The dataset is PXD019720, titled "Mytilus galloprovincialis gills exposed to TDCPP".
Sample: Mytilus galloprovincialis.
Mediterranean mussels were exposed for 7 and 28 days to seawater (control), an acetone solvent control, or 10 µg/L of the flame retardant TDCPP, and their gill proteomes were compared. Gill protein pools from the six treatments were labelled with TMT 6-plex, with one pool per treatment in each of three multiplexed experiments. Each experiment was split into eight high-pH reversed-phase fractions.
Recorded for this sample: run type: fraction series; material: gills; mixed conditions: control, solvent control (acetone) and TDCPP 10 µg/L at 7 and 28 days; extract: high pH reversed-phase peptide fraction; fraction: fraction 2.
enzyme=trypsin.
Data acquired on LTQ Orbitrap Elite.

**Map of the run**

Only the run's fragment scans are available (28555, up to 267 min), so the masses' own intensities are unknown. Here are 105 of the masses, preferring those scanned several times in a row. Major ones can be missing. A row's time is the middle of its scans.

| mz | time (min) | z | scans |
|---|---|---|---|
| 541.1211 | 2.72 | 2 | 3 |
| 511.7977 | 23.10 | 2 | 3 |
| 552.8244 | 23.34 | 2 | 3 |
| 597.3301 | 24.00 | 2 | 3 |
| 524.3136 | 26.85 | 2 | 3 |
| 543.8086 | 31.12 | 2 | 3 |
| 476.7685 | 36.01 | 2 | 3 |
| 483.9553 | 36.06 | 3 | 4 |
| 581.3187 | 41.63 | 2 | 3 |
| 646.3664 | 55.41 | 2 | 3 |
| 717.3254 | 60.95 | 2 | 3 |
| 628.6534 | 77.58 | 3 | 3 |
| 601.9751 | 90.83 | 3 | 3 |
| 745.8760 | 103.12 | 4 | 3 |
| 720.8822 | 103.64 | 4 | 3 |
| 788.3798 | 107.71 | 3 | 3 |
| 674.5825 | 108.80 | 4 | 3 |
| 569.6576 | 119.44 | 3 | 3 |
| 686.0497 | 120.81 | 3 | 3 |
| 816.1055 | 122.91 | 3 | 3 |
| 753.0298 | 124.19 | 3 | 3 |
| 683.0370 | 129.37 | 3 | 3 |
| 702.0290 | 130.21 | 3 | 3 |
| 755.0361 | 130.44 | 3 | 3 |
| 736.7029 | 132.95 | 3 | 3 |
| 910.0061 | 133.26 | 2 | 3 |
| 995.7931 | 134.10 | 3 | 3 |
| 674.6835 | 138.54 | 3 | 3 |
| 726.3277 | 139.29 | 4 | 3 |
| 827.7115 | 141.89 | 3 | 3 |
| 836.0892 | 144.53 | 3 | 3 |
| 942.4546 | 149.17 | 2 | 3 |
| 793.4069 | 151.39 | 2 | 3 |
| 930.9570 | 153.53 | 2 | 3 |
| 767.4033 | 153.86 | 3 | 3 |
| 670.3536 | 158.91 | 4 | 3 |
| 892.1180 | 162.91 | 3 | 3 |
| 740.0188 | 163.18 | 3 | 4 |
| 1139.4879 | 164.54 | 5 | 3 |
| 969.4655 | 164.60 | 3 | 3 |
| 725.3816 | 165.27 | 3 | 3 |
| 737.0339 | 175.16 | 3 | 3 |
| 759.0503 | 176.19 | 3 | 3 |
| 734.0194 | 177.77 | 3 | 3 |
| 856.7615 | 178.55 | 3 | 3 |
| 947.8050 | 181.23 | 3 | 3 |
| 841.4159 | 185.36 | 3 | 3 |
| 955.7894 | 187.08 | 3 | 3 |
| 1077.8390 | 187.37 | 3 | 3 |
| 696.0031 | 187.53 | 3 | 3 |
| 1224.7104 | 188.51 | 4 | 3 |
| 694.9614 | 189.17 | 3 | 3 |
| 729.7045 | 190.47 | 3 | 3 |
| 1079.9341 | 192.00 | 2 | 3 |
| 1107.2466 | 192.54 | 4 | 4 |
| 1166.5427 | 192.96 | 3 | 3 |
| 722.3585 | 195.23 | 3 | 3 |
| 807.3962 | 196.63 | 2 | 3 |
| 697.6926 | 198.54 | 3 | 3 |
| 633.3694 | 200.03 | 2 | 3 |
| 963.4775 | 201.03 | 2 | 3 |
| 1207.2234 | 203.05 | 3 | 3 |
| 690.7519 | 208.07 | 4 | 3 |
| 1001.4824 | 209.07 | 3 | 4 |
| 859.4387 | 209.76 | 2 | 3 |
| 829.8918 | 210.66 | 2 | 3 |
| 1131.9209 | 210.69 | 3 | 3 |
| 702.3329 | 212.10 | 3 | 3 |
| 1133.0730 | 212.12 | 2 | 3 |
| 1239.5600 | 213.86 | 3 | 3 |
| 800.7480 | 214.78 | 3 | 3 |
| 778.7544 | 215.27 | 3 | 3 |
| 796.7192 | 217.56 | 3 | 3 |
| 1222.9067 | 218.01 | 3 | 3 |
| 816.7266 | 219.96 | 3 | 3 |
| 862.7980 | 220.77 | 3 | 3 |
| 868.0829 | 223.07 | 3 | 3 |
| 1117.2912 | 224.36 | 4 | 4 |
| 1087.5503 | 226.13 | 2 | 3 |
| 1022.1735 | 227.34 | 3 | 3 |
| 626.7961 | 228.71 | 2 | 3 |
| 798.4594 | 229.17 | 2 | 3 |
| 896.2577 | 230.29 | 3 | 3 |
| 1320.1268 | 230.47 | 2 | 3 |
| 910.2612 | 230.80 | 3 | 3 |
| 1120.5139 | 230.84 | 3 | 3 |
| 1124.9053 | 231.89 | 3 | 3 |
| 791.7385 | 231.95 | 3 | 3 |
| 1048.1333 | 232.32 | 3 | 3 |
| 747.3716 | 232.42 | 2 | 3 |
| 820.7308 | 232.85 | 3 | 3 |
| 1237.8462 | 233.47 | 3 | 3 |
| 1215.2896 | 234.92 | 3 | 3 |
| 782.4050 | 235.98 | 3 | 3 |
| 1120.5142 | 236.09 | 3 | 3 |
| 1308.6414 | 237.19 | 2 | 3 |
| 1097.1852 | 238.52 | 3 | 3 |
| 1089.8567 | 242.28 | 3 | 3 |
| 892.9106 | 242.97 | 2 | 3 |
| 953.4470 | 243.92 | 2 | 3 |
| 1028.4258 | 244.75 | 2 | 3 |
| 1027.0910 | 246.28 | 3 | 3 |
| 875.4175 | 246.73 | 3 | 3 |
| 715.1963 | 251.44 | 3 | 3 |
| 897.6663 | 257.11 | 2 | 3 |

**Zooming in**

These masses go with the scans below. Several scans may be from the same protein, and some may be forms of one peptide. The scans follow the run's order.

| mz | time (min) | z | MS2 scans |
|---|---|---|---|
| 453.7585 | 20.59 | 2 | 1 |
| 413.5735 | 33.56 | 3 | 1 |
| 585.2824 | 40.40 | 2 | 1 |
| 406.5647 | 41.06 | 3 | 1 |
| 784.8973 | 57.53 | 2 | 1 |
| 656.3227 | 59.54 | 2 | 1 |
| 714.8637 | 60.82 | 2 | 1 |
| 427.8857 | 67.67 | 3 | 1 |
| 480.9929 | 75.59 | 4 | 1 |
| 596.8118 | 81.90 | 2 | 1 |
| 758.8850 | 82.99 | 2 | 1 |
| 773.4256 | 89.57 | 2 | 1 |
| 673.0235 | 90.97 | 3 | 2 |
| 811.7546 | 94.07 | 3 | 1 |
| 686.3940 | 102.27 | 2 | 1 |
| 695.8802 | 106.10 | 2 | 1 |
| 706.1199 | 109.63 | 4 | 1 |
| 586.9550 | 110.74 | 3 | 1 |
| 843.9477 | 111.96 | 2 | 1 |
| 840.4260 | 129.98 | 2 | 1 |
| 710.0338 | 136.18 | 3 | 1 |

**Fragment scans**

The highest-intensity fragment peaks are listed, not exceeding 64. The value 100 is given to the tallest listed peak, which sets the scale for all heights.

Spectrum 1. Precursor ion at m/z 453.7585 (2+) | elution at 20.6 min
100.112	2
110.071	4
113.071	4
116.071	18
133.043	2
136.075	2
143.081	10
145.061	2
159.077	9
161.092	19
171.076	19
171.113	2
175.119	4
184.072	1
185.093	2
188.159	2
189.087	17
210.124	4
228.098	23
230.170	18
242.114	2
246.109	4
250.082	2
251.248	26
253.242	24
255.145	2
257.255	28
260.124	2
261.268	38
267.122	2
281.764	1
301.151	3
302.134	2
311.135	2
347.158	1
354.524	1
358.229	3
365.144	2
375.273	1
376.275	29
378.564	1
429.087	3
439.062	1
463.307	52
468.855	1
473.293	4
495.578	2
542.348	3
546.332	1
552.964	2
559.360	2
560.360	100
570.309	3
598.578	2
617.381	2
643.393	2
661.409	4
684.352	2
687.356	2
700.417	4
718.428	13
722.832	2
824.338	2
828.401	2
Potential peptides:
1) STGTPSK[TMT6plex] (very high)
Protein: Endonuclease/exonuclease/phosphatase domain-containing protein (MGAL_10B017030, A0A8B6C964)
Ions assigned: y1 = 376.275, y2 = 463.307, y3 = 560.360, y4 = 661.409, y5 = 718.428, b2 = 189.087, b3 = 246.109, b4 = 347.158, y3-H2O = 542.348, y4-H2O = 643.393, y5-H2O = 700.417, b2-H2O = 171.076, b3-H2O = 228.098, a2 = 161.092, TG internal = 159.077, PS internal = 185.093, TGT-H2O internal = 242.114, TGT internal = 260.124, intact tag = 230.170

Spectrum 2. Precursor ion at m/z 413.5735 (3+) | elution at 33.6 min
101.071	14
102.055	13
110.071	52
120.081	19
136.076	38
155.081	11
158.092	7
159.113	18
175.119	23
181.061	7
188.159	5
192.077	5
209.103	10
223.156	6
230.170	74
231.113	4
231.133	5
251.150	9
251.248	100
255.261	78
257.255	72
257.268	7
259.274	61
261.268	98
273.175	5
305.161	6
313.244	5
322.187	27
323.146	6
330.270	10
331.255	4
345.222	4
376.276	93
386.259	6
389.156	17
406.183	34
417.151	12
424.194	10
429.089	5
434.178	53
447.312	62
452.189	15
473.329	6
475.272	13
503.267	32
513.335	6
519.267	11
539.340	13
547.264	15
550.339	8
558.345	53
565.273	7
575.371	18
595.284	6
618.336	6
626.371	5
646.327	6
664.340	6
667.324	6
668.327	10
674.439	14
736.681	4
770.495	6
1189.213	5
Potential peptides:
1) ENAHLVQAK[TMT6plex] (very high)
Protein: glutamate dehydrogenase [NAD(P)(+)] (MGAL_10B037537, A0A8B6DR79)
Ions assigned: y1 = 376.276, y2 = 447.312, y3 = 575.371, y4 = 674.439, b4 = 452.189, b5 = 565.273, b6 = 664.340, y3-NH3 = 558.345, y5-NH3 = 770.495, b4-H2O = 434.178, b5-H2O = 547.264, b6-H2O = 646.327, a1 = 102.055, a4 = 424.194, AHL internal = 322.187, NAH internal = 323.146, imm(Q) = 101.071, imm(H) = 110.071, intact tag = 230.170

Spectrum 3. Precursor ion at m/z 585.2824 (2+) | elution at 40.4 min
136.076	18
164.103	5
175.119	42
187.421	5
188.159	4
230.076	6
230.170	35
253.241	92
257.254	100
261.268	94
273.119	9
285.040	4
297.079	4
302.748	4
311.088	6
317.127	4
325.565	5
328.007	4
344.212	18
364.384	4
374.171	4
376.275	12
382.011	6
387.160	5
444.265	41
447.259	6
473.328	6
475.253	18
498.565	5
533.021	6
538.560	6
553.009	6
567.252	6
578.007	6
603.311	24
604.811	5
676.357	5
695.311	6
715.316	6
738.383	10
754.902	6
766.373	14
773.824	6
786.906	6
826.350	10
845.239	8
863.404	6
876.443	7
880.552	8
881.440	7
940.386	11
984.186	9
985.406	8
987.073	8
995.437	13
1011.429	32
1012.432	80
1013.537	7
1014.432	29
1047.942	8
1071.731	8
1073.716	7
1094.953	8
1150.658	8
Potential peptides:
1) [TMT6plex]-NMQYNDR (high)
Protein: Secretory carrier-associated membrane protein (MGAL_10B060579, A0A8B6C9U9)
Ions assigned: y1 = 175.119, y4 = 567.252, y5 = 695.311, y6 = 826.350, b1 = 344.212, b2 = 475.253, b3 = 603.311, b4 = 766.373, b6 = 995.437, y2-NH3 = 273.119, y3-NH3 = 387.160, a2 = 447.259, a4 = 738.383, imm(Y) = 136.076, intact tag = 230.170

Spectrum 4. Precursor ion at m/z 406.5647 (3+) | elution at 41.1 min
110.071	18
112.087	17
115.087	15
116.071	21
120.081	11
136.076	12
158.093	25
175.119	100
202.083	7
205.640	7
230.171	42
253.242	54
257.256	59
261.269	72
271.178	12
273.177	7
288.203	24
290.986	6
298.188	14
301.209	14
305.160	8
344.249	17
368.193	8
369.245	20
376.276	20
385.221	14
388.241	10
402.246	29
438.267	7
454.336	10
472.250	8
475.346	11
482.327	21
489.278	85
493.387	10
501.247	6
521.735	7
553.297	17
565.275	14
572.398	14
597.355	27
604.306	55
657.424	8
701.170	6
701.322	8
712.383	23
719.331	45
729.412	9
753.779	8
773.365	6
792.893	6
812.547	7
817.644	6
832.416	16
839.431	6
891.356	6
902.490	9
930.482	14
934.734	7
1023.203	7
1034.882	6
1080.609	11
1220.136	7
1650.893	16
Potential peptides:
1) [TMT6plex]-RIDDSNIR (very high)
Protein: receptor protein-tyrosine kinase (MGAL_10B044422, A0A8B6DH21)
Ions assigned: y1 = 175.119, y2 = 288.203, y3 = 402.246, y4 = 489.278, y5 = 604.306, y6 = 719.331, y7 = 832.416, b4 = 729.412, b6 = 930.482, y1-NH3 = 158.093, y2-NH3 = 271.178, y3-NH3 = 385.221, y4-NH3 = 472.250, y6-H2O = 701.322, b2-NH3 = 482.327, b3-NH3 = 597.355, b4-NH3 = 712.383, a6 = 902.490, SN internal = 202.083, imm(R-NH3) = 112.087, intact tag = 230.171

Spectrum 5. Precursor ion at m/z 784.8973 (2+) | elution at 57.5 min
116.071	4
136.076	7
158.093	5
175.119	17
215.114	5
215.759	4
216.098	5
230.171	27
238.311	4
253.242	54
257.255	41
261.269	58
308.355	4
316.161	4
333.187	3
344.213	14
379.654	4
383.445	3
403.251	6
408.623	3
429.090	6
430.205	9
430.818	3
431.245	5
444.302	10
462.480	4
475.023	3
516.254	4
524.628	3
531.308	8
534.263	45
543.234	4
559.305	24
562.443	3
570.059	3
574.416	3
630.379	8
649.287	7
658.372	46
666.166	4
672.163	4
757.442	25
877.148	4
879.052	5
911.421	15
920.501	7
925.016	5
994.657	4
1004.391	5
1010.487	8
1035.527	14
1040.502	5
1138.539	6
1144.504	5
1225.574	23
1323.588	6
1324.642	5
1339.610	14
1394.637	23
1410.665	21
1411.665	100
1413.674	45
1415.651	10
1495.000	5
Potential peptides:
1) [TMT6plex]-NSGAVVYDSNTGR (very high)
Protein: Nebulin (MGAL_10B004626, A0A8B6GWS1)
Ions assigned: y1 = 175.119, y3 = 333.187, y5 = 534.263, y6 = 649.287, y8 = 911.421, y9 = 1010.487, y11 = 1138.539, y12 = 1225.574, b1 = 344.213, b2 = 431.245, b4 = 559.305, b5 = 658.372, b6 = 757.442, b7 = 920.501, b8 = 1035.527, y1-NH3 = 158.093, y2-NH3 = 215.114, y3-NH3 = 316.161, y4-NH3 = 430.205, y5-H2O = 516.254, a2 = 403.251, a4 = 531.308, a5 = 630.379, SGA internal = 216.098, imm(Y) = 136.076, intact tag = 230.171

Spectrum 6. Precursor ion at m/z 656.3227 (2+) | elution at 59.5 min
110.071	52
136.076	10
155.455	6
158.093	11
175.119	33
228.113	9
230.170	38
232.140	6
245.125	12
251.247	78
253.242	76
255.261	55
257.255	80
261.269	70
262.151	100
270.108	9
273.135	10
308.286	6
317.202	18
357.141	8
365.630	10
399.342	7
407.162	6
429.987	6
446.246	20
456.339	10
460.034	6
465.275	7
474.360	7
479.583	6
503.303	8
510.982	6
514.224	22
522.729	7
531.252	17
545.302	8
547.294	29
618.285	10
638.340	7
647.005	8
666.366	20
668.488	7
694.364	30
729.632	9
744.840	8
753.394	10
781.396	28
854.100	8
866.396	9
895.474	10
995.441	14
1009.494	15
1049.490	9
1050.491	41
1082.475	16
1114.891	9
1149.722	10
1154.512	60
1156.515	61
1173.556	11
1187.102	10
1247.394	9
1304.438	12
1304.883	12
Potential peptides:
1) [TMT6plex]-SETFSPGDSR (very high)
Protein: non-specific serine/threonine protein kinase (MGAL_10B037086, A0A8B6CJ65)
Ions assigned: y1 = 175.119, y2 = 262.151, y5 = 531.252, y6 = 618.285, y8 = 866.396, y9 = 995.441, b1 = 317.202, b2 = 446.246, b3 = 547.294, b4 = 694.364, b5 = 781.396, b8 = 1050.491, y1-NH3 = 158.093, y2-NH3 = 245.125, y5-NH3 = 514.224, a4 = 666.366, a5 = 753.394, PGD internal = 270.108, SPGD internal = 357.141, intact tag = 230.170

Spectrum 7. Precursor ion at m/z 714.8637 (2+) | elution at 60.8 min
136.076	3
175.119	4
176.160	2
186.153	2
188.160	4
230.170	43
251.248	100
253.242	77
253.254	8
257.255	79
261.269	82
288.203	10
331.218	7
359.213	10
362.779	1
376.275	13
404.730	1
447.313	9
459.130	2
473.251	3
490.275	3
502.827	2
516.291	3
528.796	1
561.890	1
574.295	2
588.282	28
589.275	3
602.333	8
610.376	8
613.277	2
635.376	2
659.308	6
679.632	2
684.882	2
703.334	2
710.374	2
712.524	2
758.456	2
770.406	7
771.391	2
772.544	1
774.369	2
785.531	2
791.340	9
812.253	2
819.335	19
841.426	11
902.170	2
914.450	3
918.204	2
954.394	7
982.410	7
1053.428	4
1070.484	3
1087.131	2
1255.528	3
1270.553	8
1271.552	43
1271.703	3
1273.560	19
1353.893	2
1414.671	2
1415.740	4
Potential peptides:
1) [TMT6plex]-ENDAC[Carbamidomethyl]YAK[TMT6plex] (very high)
Protein: thioredoxin-disulfide reductase (NADPH) (MGAL_10B081828, A0A8B6BUY9)
Ions assigned: y1 = 376.275, y2 = 447.313, y3 = 610.376, y4 = 770.406, b1 = 359.213, b2 = 473.251, b3 = 588.282, b6 = 982.410, a1 = 331.218, imm(Y) = 136.076, intact tag = 230.170

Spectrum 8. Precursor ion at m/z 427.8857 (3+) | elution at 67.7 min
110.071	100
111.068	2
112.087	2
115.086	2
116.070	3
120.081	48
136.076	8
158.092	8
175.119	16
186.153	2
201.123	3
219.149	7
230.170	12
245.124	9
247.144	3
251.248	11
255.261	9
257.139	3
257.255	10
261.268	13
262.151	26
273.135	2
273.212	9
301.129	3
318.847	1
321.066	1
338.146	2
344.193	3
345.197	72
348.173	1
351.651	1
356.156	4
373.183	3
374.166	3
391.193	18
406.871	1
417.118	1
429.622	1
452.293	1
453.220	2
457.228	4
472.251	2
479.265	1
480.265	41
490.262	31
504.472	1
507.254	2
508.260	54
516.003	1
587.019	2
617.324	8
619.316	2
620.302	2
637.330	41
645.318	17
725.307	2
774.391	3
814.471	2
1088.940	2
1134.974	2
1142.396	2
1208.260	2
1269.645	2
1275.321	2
Potential peptides:
1) [TMT6plex]-DYHFVESR (very high)
Protein: Disks large protein 1 (MGAL_10B041582, A0A8B6ENN7)
Ions assigned: y1 = 175.119, y2 = 262.151, y3 = 391.193, y4 = 490.262, y5 = 637.330, y6 = 774.391, b1 = 345.197, b2 = 508.260, b3 = 645.318, y1-NH3 = 158.092, y2-NH3 = 245.124, y3-H2O = 373.183, y3-NH3 = 374.166, y4-H2O = 472.251, y5-H2O = 619.316, y5-NH3 = 620.302, a2 = 480.265, a3 = 617.324, FV-CO internal = 219.149, FV internal = 247.144, YH-CO internal = 273.135, YH internal = 301.129, imm(H) = 110.071, imm(R-NH3) = 112.087, imm(F) = 120.081, imm(Y) = 136.076, intact tag = 230.170

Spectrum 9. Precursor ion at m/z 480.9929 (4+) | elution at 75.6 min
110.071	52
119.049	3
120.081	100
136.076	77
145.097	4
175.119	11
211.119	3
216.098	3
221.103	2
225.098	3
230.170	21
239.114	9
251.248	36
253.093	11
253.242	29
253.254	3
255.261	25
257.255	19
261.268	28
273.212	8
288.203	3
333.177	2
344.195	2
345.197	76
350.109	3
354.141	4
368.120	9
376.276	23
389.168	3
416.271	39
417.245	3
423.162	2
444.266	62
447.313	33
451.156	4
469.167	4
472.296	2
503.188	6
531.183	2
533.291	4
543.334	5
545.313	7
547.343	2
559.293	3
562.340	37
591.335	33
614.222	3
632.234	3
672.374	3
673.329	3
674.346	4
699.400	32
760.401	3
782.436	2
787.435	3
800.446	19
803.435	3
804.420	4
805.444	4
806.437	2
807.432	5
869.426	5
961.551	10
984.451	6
Potential peptides:
1) [TMT6plex]-DVFYDDHTHDAK[TMT6plex] (very high)
Protein: Protein phosphatase 1 regulatory subunit 32 (MGAL_10B083336, A0A8B6DUH0)
Ions assigned: y1 = 376.276, y2 = 447.313, y3 = 562.340, y4 = 699.400, y5 = 800.446, b1 = 345.197, b2 = 444.266, b3 = 591.335, b5 = 869.426, b6 = 984.451, y3-NH3 = 545.313, y5-H2O = 782.436, a2 = 416.271, HT-CO internal = 211.119, HT-H2O internal = 221.103, DH-CO internal = 225.098, HT internal = 239.114, DH internal = 253.093, DHT internal = 354.141, DDH internal = 368.120, DDHT internal = 469.167, YDDH internal = 531.183, imm(H) = 110.071, imm(F) = 120.081, imm(Y) = 136.076, intact tag = 230.170

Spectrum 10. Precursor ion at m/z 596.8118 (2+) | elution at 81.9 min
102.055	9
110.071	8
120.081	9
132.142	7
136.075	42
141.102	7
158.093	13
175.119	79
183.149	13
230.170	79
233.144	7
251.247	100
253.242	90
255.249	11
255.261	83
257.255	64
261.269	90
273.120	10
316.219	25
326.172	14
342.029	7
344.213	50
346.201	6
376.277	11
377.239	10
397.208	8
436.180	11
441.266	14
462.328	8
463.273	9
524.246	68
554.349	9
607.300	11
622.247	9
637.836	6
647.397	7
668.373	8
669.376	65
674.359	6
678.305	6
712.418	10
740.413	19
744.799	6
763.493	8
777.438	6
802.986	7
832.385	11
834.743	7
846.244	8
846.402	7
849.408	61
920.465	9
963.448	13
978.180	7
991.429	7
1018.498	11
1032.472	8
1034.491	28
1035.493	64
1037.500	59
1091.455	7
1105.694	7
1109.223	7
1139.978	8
Potential peptides:
1) [TMT6plex]-NPIDAYDR (very high)
Protein: Protein phosphatase 1 regulatory subunit 32 (MGAL_10B083336, A0A8B6DUH0)
Ions assigned: y1 = 175.119, y4 = 524.246, y7 = 849.408, b1 = 344.213, b2 = 441.266, b3 = 554.349, b4 = 669.376, b5 = 740.413, b7 = 1018.498, y1-NH3 = 158.093, y2-NH3 = 273.120, y3-NH3 = 436.180, y5-NH3 = 622.247, y7-NH3 = 832.385, a1 = 316.219, a5 = 712.418, PID internal = 326.172, PIDA internal = 397.208, imm(Y) = 136.075, intact tag = 230.170

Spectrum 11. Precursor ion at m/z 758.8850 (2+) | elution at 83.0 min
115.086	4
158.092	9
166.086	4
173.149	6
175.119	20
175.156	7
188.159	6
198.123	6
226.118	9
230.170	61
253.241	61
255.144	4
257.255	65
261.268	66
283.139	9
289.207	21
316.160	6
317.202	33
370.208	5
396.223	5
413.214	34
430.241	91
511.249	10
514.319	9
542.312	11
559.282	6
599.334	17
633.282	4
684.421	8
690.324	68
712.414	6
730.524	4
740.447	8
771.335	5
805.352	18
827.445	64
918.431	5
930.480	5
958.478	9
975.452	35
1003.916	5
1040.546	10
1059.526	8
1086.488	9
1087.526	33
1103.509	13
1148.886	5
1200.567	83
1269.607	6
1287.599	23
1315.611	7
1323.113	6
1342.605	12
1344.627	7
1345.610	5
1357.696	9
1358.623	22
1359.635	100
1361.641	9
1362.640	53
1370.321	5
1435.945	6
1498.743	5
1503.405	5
Potential peptides:
1) [TMT6plex]-SPQGIDMEPGTR (very high)
Protein: Phosphoacetylglucosamine mutase (MGAL_10B002635, A0A8B6DE11)
Ions assigned: y1 = 175.119, y4 = 430.241, y5 = 559.282, y6 = 690.324, y7 = 805.352, y8 = 918.431, y9 = 975.452, y10 = 1103.509, y11 = 1200.567, b1 = 317.202, b3 = 542.312, b4 = 599.334, b5 = 712.414, b6 = 827.445, b7 = 958.478, b8 = 1087.526, y1-NH3 = 158.092, y3-NH3 = 316.160, y4-NH3 = 413.214, y10-NH3 = 1086.488, a1 = 289.207, a3 = 514.319, a5 = 684.421, a8 = 1059.526, PQ-CO internal = 198.123, PQ internal = 226.118, PQG internal = 283.139, PQGI internal = 396.223, PQGID internal = 511.249, intact tag = 230.170

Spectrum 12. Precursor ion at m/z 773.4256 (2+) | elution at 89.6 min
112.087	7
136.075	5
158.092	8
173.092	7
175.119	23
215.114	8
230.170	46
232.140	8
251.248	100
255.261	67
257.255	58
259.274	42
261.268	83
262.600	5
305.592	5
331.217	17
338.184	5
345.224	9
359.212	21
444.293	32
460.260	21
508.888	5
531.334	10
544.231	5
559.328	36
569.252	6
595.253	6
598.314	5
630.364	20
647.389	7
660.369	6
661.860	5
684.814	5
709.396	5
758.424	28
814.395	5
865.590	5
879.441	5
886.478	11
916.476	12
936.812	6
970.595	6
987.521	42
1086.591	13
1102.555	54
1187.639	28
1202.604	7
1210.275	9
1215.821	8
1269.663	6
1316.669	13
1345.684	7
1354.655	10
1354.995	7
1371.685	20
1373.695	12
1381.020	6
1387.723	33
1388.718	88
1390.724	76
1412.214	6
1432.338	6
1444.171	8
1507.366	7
Potential peptides:
1) [TMT6plex]-ETVAQQTDVLGR (very high)
Protein: EF-hand domain-containing protein (MGAL_10B021726, A0A8B6FAA7)
Ions assigned: y1 = 175.119, y2 = 232.140, y3 = 345.224, y4 = 444.293, y6 = 660.369, y8 = 916.476, y10 = 1086.591, y11 = 1187.639, b1 = 359.212, b2 = 460.260, b3 = 559.328, b4 = 630.364, b5 = 758.424, b6 = 886.478, b7 = 987.521, b8 = 1102.555, y1-NH3 = 158.092, y2-NH3 = 215.114, a1 = 331.217, a3 = 531.334, imm(R-NH3) = 112.087, intact tag = 230.170

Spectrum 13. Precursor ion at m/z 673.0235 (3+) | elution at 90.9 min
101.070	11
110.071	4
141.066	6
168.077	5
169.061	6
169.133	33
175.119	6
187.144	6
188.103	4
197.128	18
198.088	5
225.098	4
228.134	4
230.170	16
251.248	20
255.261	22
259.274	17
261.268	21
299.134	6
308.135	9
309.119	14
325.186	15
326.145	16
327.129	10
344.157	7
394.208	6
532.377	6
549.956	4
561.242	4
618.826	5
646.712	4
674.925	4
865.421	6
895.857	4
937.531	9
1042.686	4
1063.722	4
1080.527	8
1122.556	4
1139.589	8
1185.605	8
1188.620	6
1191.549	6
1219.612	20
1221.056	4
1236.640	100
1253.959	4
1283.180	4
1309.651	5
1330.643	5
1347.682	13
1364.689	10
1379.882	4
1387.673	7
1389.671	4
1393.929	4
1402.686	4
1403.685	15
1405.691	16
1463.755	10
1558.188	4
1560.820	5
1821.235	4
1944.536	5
Potential peptides:
1) QGGTIPVQPSDEFEK[TMT6plex]R (very high)
Protein: glutamate dehydrogenase [NAD(P)(+)] (MGAL_10B037537, A0A8B6DR79)
Ions assigned: y1 = 175.119, y2 = 532.377, y5 = 937.531, y7 = 1139.589, y8 = 1236.640, y8 2+ = 618.826, y9 = 1364.689, y10 = 1463.755, y11 = 1560.820, b4 = 344.157, b11 = 1080.527, y7-NH3 = 1122.556, y8-NH3 = 1219.612, y9-NH3 = 1347.682, b2-H2O = 168.077, b2-NH3 = 169.061, b3-H2O = 225.098, b4-H2O = 326.145, b4-NH3 = 327.129, a1 = 101.070, PV-CO internal = 169.133, PV internal = 197.128, VQ internal = 228.134, PVQ internal = 325.186, intact tag = 230.170

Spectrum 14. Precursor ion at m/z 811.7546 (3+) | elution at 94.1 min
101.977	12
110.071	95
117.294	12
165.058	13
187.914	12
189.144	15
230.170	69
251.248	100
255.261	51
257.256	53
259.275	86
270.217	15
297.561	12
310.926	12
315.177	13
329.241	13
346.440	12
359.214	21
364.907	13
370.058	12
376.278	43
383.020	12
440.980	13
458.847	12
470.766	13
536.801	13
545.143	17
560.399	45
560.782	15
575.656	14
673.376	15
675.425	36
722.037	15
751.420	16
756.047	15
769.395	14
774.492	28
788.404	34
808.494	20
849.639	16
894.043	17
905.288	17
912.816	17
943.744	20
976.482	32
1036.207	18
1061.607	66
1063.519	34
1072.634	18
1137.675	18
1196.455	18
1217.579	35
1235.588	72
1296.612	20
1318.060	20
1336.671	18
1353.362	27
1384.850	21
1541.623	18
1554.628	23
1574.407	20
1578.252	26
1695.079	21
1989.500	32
Potential peptides:
1) [TMT6plex]-VNETDTSSATHSEAVDALK[TMT6plex] (very high)
Protein: Disks large protein 1 (MGAL_10B041582, A0A8B6ENN7)
Ions assigned: y1 = 376.278, y3 = 560.399, y4 = 675.425, y5 = 774.492, y8 = 1061.607, b1 = 329.241, b4 = 673.376, b5 = 788.404, b7 = 976.482, b8 = 1063.519, b10 = 1235.588, b10-H2O = 1217.579, imm(H) = 110.071, intact tag = 230.170

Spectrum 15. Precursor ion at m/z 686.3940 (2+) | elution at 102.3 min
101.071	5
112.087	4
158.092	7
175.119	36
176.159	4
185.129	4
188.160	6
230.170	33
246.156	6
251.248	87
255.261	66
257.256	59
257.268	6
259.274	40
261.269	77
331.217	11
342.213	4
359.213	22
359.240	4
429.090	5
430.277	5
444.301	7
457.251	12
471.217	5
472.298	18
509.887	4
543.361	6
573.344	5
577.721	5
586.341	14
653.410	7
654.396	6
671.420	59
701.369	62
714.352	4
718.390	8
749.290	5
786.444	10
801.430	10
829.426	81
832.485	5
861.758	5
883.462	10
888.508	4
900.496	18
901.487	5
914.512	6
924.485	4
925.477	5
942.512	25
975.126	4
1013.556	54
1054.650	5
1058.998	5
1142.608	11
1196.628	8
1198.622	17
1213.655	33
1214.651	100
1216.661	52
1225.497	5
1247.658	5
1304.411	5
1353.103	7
Potential peptides:
1) [TMT6plex]-ELNDQIAIAR (very high)
Protein: 2-oxoglutarate dehydrogenase, mitochondrial (MGAL_10B090584, A0A8B6CYF0)
Ions assigned: y1 = 175.119, y2 = 246.156, y3 = 359.240, y4 = 430.277, y5 = 543.361, y6 = 671.420, y7 = 786.444, y8 = 900.496, b1 = 359.213, b2 = 472.298, b3 = 586.341, b4 = 701.369, b5 = 829.426, b6 = 942.512, b7 = 1013.556, y1-NH3 = 158.092, y3-NH3 = 342.213, y6-NH3 = 654.396, y8-NH3 = 883.462, b6-NH3 = 925.477, a1 = 331.217, a2 = 444.301, a5 = 801.430, a6 = 914.512, LNDQ internal = 471.217, imm(Q) = 101.071, imm(R-NH3) = 112.087, intact tag = 230.170

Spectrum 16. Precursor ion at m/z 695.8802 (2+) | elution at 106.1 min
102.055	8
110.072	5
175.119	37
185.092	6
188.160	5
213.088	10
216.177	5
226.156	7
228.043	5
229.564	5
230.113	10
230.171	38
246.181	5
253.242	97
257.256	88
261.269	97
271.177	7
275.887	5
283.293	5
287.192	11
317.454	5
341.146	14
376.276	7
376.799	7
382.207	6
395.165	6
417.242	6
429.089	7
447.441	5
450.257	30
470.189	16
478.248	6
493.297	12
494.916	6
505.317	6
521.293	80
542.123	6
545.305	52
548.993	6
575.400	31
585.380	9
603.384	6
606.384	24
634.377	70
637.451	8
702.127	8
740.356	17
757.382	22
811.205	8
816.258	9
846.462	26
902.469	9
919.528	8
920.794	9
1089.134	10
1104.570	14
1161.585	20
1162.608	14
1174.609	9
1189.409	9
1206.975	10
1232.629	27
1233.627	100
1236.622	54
Potential peptides:
1) [TMT6plex]-GYAIPDQELR (high)
Protein: Exocyst complex component 7 (MGAL_10B031430, A0A8B6D2Y0)
Ions assigned: y1 = 175.119, y3 = 417.242, y4 = 545.305, y6 = 757.382, y9 = 1104.570, b1 = 287.192, b2 = 450.257, b3 = 521.293, b4 = 634.377, b6 = 846.462, y2-NH3 = 271.177, y6-NH3 = 740.356, a3 = 493.297, a4 = 606.384, PDQ internal = 341.146, PDQE internal = 470.189, imm(E) = 102.055, intact tag = 230.171

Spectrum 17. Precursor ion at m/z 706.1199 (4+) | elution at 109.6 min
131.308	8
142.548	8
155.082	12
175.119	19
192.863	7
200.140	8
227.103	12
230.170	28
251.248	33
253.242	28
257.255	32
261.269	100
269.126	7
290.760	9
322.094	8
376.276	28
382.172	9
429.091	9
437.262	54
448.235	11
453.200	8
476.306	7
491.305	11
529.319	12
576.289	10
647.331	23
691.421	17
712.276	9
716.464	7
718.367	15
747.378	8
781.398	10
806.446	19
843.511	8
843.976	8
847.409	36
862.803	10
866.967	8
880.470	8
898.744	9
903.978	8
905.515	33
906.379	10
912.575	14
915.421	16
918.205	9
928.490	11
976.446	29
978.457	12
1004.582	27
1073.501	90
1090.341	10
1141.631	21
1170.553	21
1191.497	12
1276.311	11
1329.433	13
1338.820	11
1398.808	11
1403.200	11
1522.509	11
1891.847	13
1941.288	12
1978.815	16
Potential peptides:
1) [TMT6plex]-ELGHDVK[TMT6plex]DEGLPPEEAAQMAAR (very high)
Protein: Solute carrier family 8 (Sodium/calcium exchanger) (MGAL_10B082457, A0A8B6D9R4)
Ions assigned: y1 = 175.119, y4 = 448.235, y5 = 576.289, y6 = 647.331, y7 = 718.367, y8 = 847.409, y9 = 976.446, y10 = 1073.501, y11 = 1170.553, b3 = 529.319, b5 = 781.398, b6 = 880.470, PPEE internal = 453.200, intact tag = 230.170

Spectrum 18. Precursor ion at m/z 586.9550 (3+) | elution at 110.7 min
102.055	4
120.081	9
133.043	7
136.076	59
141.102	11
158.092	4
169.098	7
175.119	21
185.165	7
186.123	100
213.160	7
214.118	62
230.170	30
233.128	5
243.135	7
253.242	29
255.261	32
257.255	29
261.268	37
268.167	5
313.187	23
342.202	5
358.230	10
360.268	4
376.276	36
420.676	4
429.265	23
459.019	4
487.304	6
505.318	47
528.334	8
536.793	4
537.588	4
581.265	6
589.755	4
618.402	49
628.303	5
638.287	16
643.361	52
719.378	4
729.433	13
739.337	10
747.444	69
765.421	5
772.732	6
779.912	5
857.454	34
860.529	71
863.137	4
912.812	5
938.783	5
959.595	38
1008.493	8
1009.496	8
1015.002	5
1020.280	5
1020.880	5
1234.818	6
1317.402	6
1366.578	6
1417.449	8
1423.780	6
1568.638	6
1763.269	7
Potential peptides:
1) [TMT6plex]-QAVDVDYTGSGFDR (very high)
Protein: Uncharacterized protein (MGAL_10B079475, A0A8B6GZT6)
Ions assigned: y1 = 175.119, y5 = 581.265, y6 = 638.287, y7 = 739.337, b1 = 358.230, b2 = 429.265, b3 = 528.334, b4 = 643.361, b6 = 857.454, y1-NH3 = 158.092, imm(F) = 120.081, imm(Y) = 136.076, intact tag = 230.170

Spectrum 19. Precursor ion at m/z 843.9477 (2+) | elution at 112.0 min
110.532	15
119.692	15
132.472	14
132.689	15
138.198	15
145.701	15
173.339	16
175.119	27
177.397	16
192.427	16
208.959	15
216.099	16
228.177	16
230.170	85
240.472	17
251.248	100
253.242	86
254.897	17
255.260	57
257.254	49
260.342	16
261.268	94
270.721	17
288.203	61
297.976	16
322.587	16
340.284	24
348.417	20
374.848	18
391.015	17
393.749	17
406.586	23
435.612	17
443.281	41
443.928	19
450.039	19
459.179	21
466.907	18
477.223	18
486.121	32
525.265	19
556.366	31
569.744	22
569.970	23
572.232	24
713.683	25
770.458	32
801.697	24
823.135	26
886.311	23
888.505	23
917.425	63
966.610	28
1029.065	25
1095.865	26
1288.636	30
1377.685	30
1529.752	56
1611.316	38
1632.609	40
Potential peptides:
1) [TMT6plex]-VNIVDSQPSDDLR (high)
Protein: Meckel syndrome type 1 protein (MGAL_10B081071, A0A8B6EQW3)
Ions assigned: y1 = 175.119, y2 = 288.203, y8 = 917.425, b2 = 443.281, b3 = 556.366, b5 = 770.458, intact tag = 230.170

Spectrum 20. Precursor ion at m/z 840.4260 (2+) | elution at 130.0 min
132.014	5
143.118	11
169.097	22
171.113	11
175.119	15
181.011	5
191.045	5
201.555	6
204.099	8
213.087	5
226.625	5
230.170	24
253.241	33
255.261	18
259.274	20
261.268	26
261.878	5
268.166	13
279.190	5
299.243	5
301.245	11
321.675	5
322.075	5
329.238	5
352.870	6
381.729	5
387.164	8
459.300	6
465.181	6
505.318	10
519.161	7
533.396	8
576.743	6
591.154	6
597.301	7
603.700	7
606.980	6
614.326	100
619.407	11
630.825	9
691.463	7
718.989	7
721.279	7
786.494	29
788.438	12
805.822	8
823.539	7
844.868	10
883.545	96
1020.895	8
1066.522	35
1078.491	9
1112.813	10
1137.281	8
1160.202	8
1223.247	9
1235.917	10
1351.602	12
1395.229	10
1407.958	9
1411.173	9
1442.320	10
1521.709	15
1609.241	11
Potential peptides:
1) [TMT6plex]-VGSISDYDPINDR (high)
Protein: Nebulin (MGAL_10B004626, A0A8B6GWS1)
Ions assigned: y1 = 175.119, y5 = 614.326, y12 = 1351.602, b1 = 329.238, b6 = 788.438, b8 = 1066.522, y3-NH3 = 387.164, y5-NH3 = 597.301, a1 = 301.245, intact tag = 230.170

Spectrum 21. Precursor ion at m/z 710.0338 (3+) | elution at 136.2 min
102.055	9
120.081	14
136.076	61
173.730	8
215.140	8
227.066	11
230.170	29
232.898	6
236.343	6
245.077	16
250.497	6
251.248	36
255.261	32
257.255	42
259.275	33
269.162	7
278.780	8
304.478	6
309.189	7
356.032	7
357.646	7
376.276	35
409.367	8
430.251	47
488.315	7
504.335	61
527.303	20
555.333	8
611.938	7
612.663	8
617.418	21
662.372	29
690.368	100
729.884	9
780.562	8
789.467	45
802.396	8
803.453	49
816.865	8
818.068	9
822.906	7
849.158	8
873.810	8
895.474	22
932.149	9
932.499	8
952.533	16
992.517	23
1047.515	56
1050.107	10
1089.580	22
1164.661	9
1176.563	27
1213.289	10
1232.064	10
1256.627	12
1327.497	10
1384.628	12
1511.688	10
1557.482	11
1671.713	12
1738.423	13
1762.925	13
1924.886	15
Potential peptides:
1) [TMT6plex]-AEPYLEDEYGDIQK[TMT6plex] (very high)
Protein: receptor protein-tyrosine kinase (MGAL_10B044422, A0A8B6DH21)
Ions assigned: y1 = 376.276, y2 = 504.335, y3 = 617.418, y5 = 789.467, y6 = 952.533, b2 = 430.251, b3 = 527.303, b4 = 690.368, b5 = 803.453, b6 = 932.499, b7 = 1047.515, b8 = 1176.563, b11 = 1511.688, a4 = 662.372, ED-H2O internal = 227.066, ED internal = 245.077, imm(E) = 102.055, imm(Y) = 136.076, intact tag = 230.170

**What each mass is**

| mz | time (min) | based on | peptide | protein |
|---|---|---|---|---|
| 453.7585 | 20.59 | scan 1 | STGTPSK[TMT6plex] | Endonuclease/exonuclease/phosphatase domain-containing protein (A0A8B6C964) |
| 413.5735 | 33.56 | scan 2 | ENAHLVQAK[TMT6plex] | glutamate dehydrogenase [NAD(P)(+)] (A0A8B6DR79) |
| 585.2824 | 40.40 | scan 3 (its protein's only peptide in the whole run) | [TMT6plex]-NMQYNDR | Secretory carrier-associated membrane protein (A0A8B6C9U9) (rests on one peptide) |
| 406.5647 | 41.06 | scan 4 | [TMT6plex]-RIDDSNIR | receptor protein-tyrosine kinase (A0A8B6DH21) |
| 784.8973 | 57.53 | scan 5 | [TMT6plex]-NSGAVVYDSNTGR | Nebulin (A0A8B6GWS1) |
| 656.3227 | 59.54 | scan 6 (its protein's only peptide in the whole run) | [TMT6plex]-SETFSPGDSR | non-specific serine/threonine protein kinase (A0A8B6CJ65) (rests on one peptide) |
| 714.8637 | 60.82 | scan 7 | [TMT6plex]-ENDAC[Carbamidomethyl]YAK[TMT6plex] | thioredoxin-disulfide reductase (NADPH) (A0A8B6BUY9) |
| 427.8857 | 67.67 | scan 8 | [TMT6plex]-DYHFVESR | Disks large protein 1 (A0A8B6ENN7) |
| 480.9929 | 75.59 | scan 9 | [TMT6plex]-DVFYDDHTHDAK[TMT6plex] | Protein phosphatase 1 regulatory subunit 32 (A0A8B6DUH0) |
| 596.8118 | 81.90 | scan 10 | [TMT6plex]-NPIDAYDR | Protein phosphatase 1 regulatory subunit 32 (A0A8B6DUH0) |
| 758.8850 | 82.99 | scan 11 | [TMT6plex]-SPQGIDMEPGTR | Phosphoacetylglucosamine mutase (A0A8B6DE11) |
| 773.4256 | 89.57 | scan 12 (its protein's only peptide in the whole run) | [TMT6plex]-ETVAQQTDVLGR | EF-hand domain-containing protein (A0A8B6FAA7) (rests on one peptide) |
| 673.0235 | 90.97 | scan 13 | QGGTIPVQPSDEFEK[TMT6plex]R | glutamate dehydrogenase [NAD(P)(+)] (A0A8B6DR79) |
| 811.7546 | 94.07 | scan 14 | [TMT6plex]-VNETDTSSATHSEAVDALK[TMT6plex] | Disks large protein 1 (A0A8B6ENN7) |
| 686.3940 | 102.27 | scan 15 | [TMT6plex]-ELNDQIAIAR | 2-oxoglutarate dehydrogenase, mitochondrial (A0A8B6CYF0) |
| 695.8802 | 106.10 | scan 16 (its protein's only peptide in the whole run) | [TMT6plex]-GYAIPDQELR | Exocyst complex component 7 (A0A8B6D2Y0) (rests on one peptide) |
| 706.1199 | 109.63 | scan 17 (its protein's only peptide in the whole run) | [TMT6plex]-ELGHDVK[TMT6plex]DEGLPPEEAAQMAAR | Solute carrier family 8 (Sodium/calcium exchanger) (A0A8B6D9R4) (rests on one peptide) |
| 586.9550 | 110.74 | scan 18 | [TMT6plex]-QAVDVDYTGSGFDR | Uncharacterized protein (A0A8B6GZT6) |
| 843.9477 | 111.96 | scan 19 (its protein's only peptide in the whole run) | [TMT6plex]-VNIVDSQPSDDLR | Meckel syndrome type 1 protein (A0A8B6EQW3) (rests on one peptide) |
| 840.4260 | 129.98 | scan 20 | [TMT6plex]-VGSISDYDPINDR | Nebulin (A0A8B6GWS1) |
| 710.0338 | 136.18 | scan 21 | [TMT6plex]-AEPYLEDEYGDIQK[TMT6plex] | receptor protein-tyrosine kinase (A0A8B6DH21) |

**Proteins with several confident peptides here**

- Scans 2 and 13: 2 peptides of glutamate dehydrogenase [NAD(P)(+)] (MGAL_10B037537, A0A8B6DR79). These scans cover residues 375-383 and 465-480 of its 542 residues.
- Scans 4 and 21: 2 peptides of receptor protein-tyrosine kinase (MGAL_10B044422, A0A8B6DH21). These scans cover residues 48-55 and 306-319 of its 1050 residues.
- Scans 5 and 20: 2 peptides of Nebulin (MGAL_10B004626, A0A8B6GWS1). These scans cover residues 340-352 and 381-393 of its 493 residues.
- Scans 8 and 14: 2 peptides of Disks large protein 1 (MGAL_10B041582, A0A8B6ENN7). These scans cover residues 142-160 and 646-653 of its 791 residues.
- Scans 9 and 10: 2 peptides of Protein phosphatase 1 regulatory subunit 32 (MGAL_10B083336, A0A8B6DUH0). These scans cover residues 282-289 and 439-450 of its 458 residues.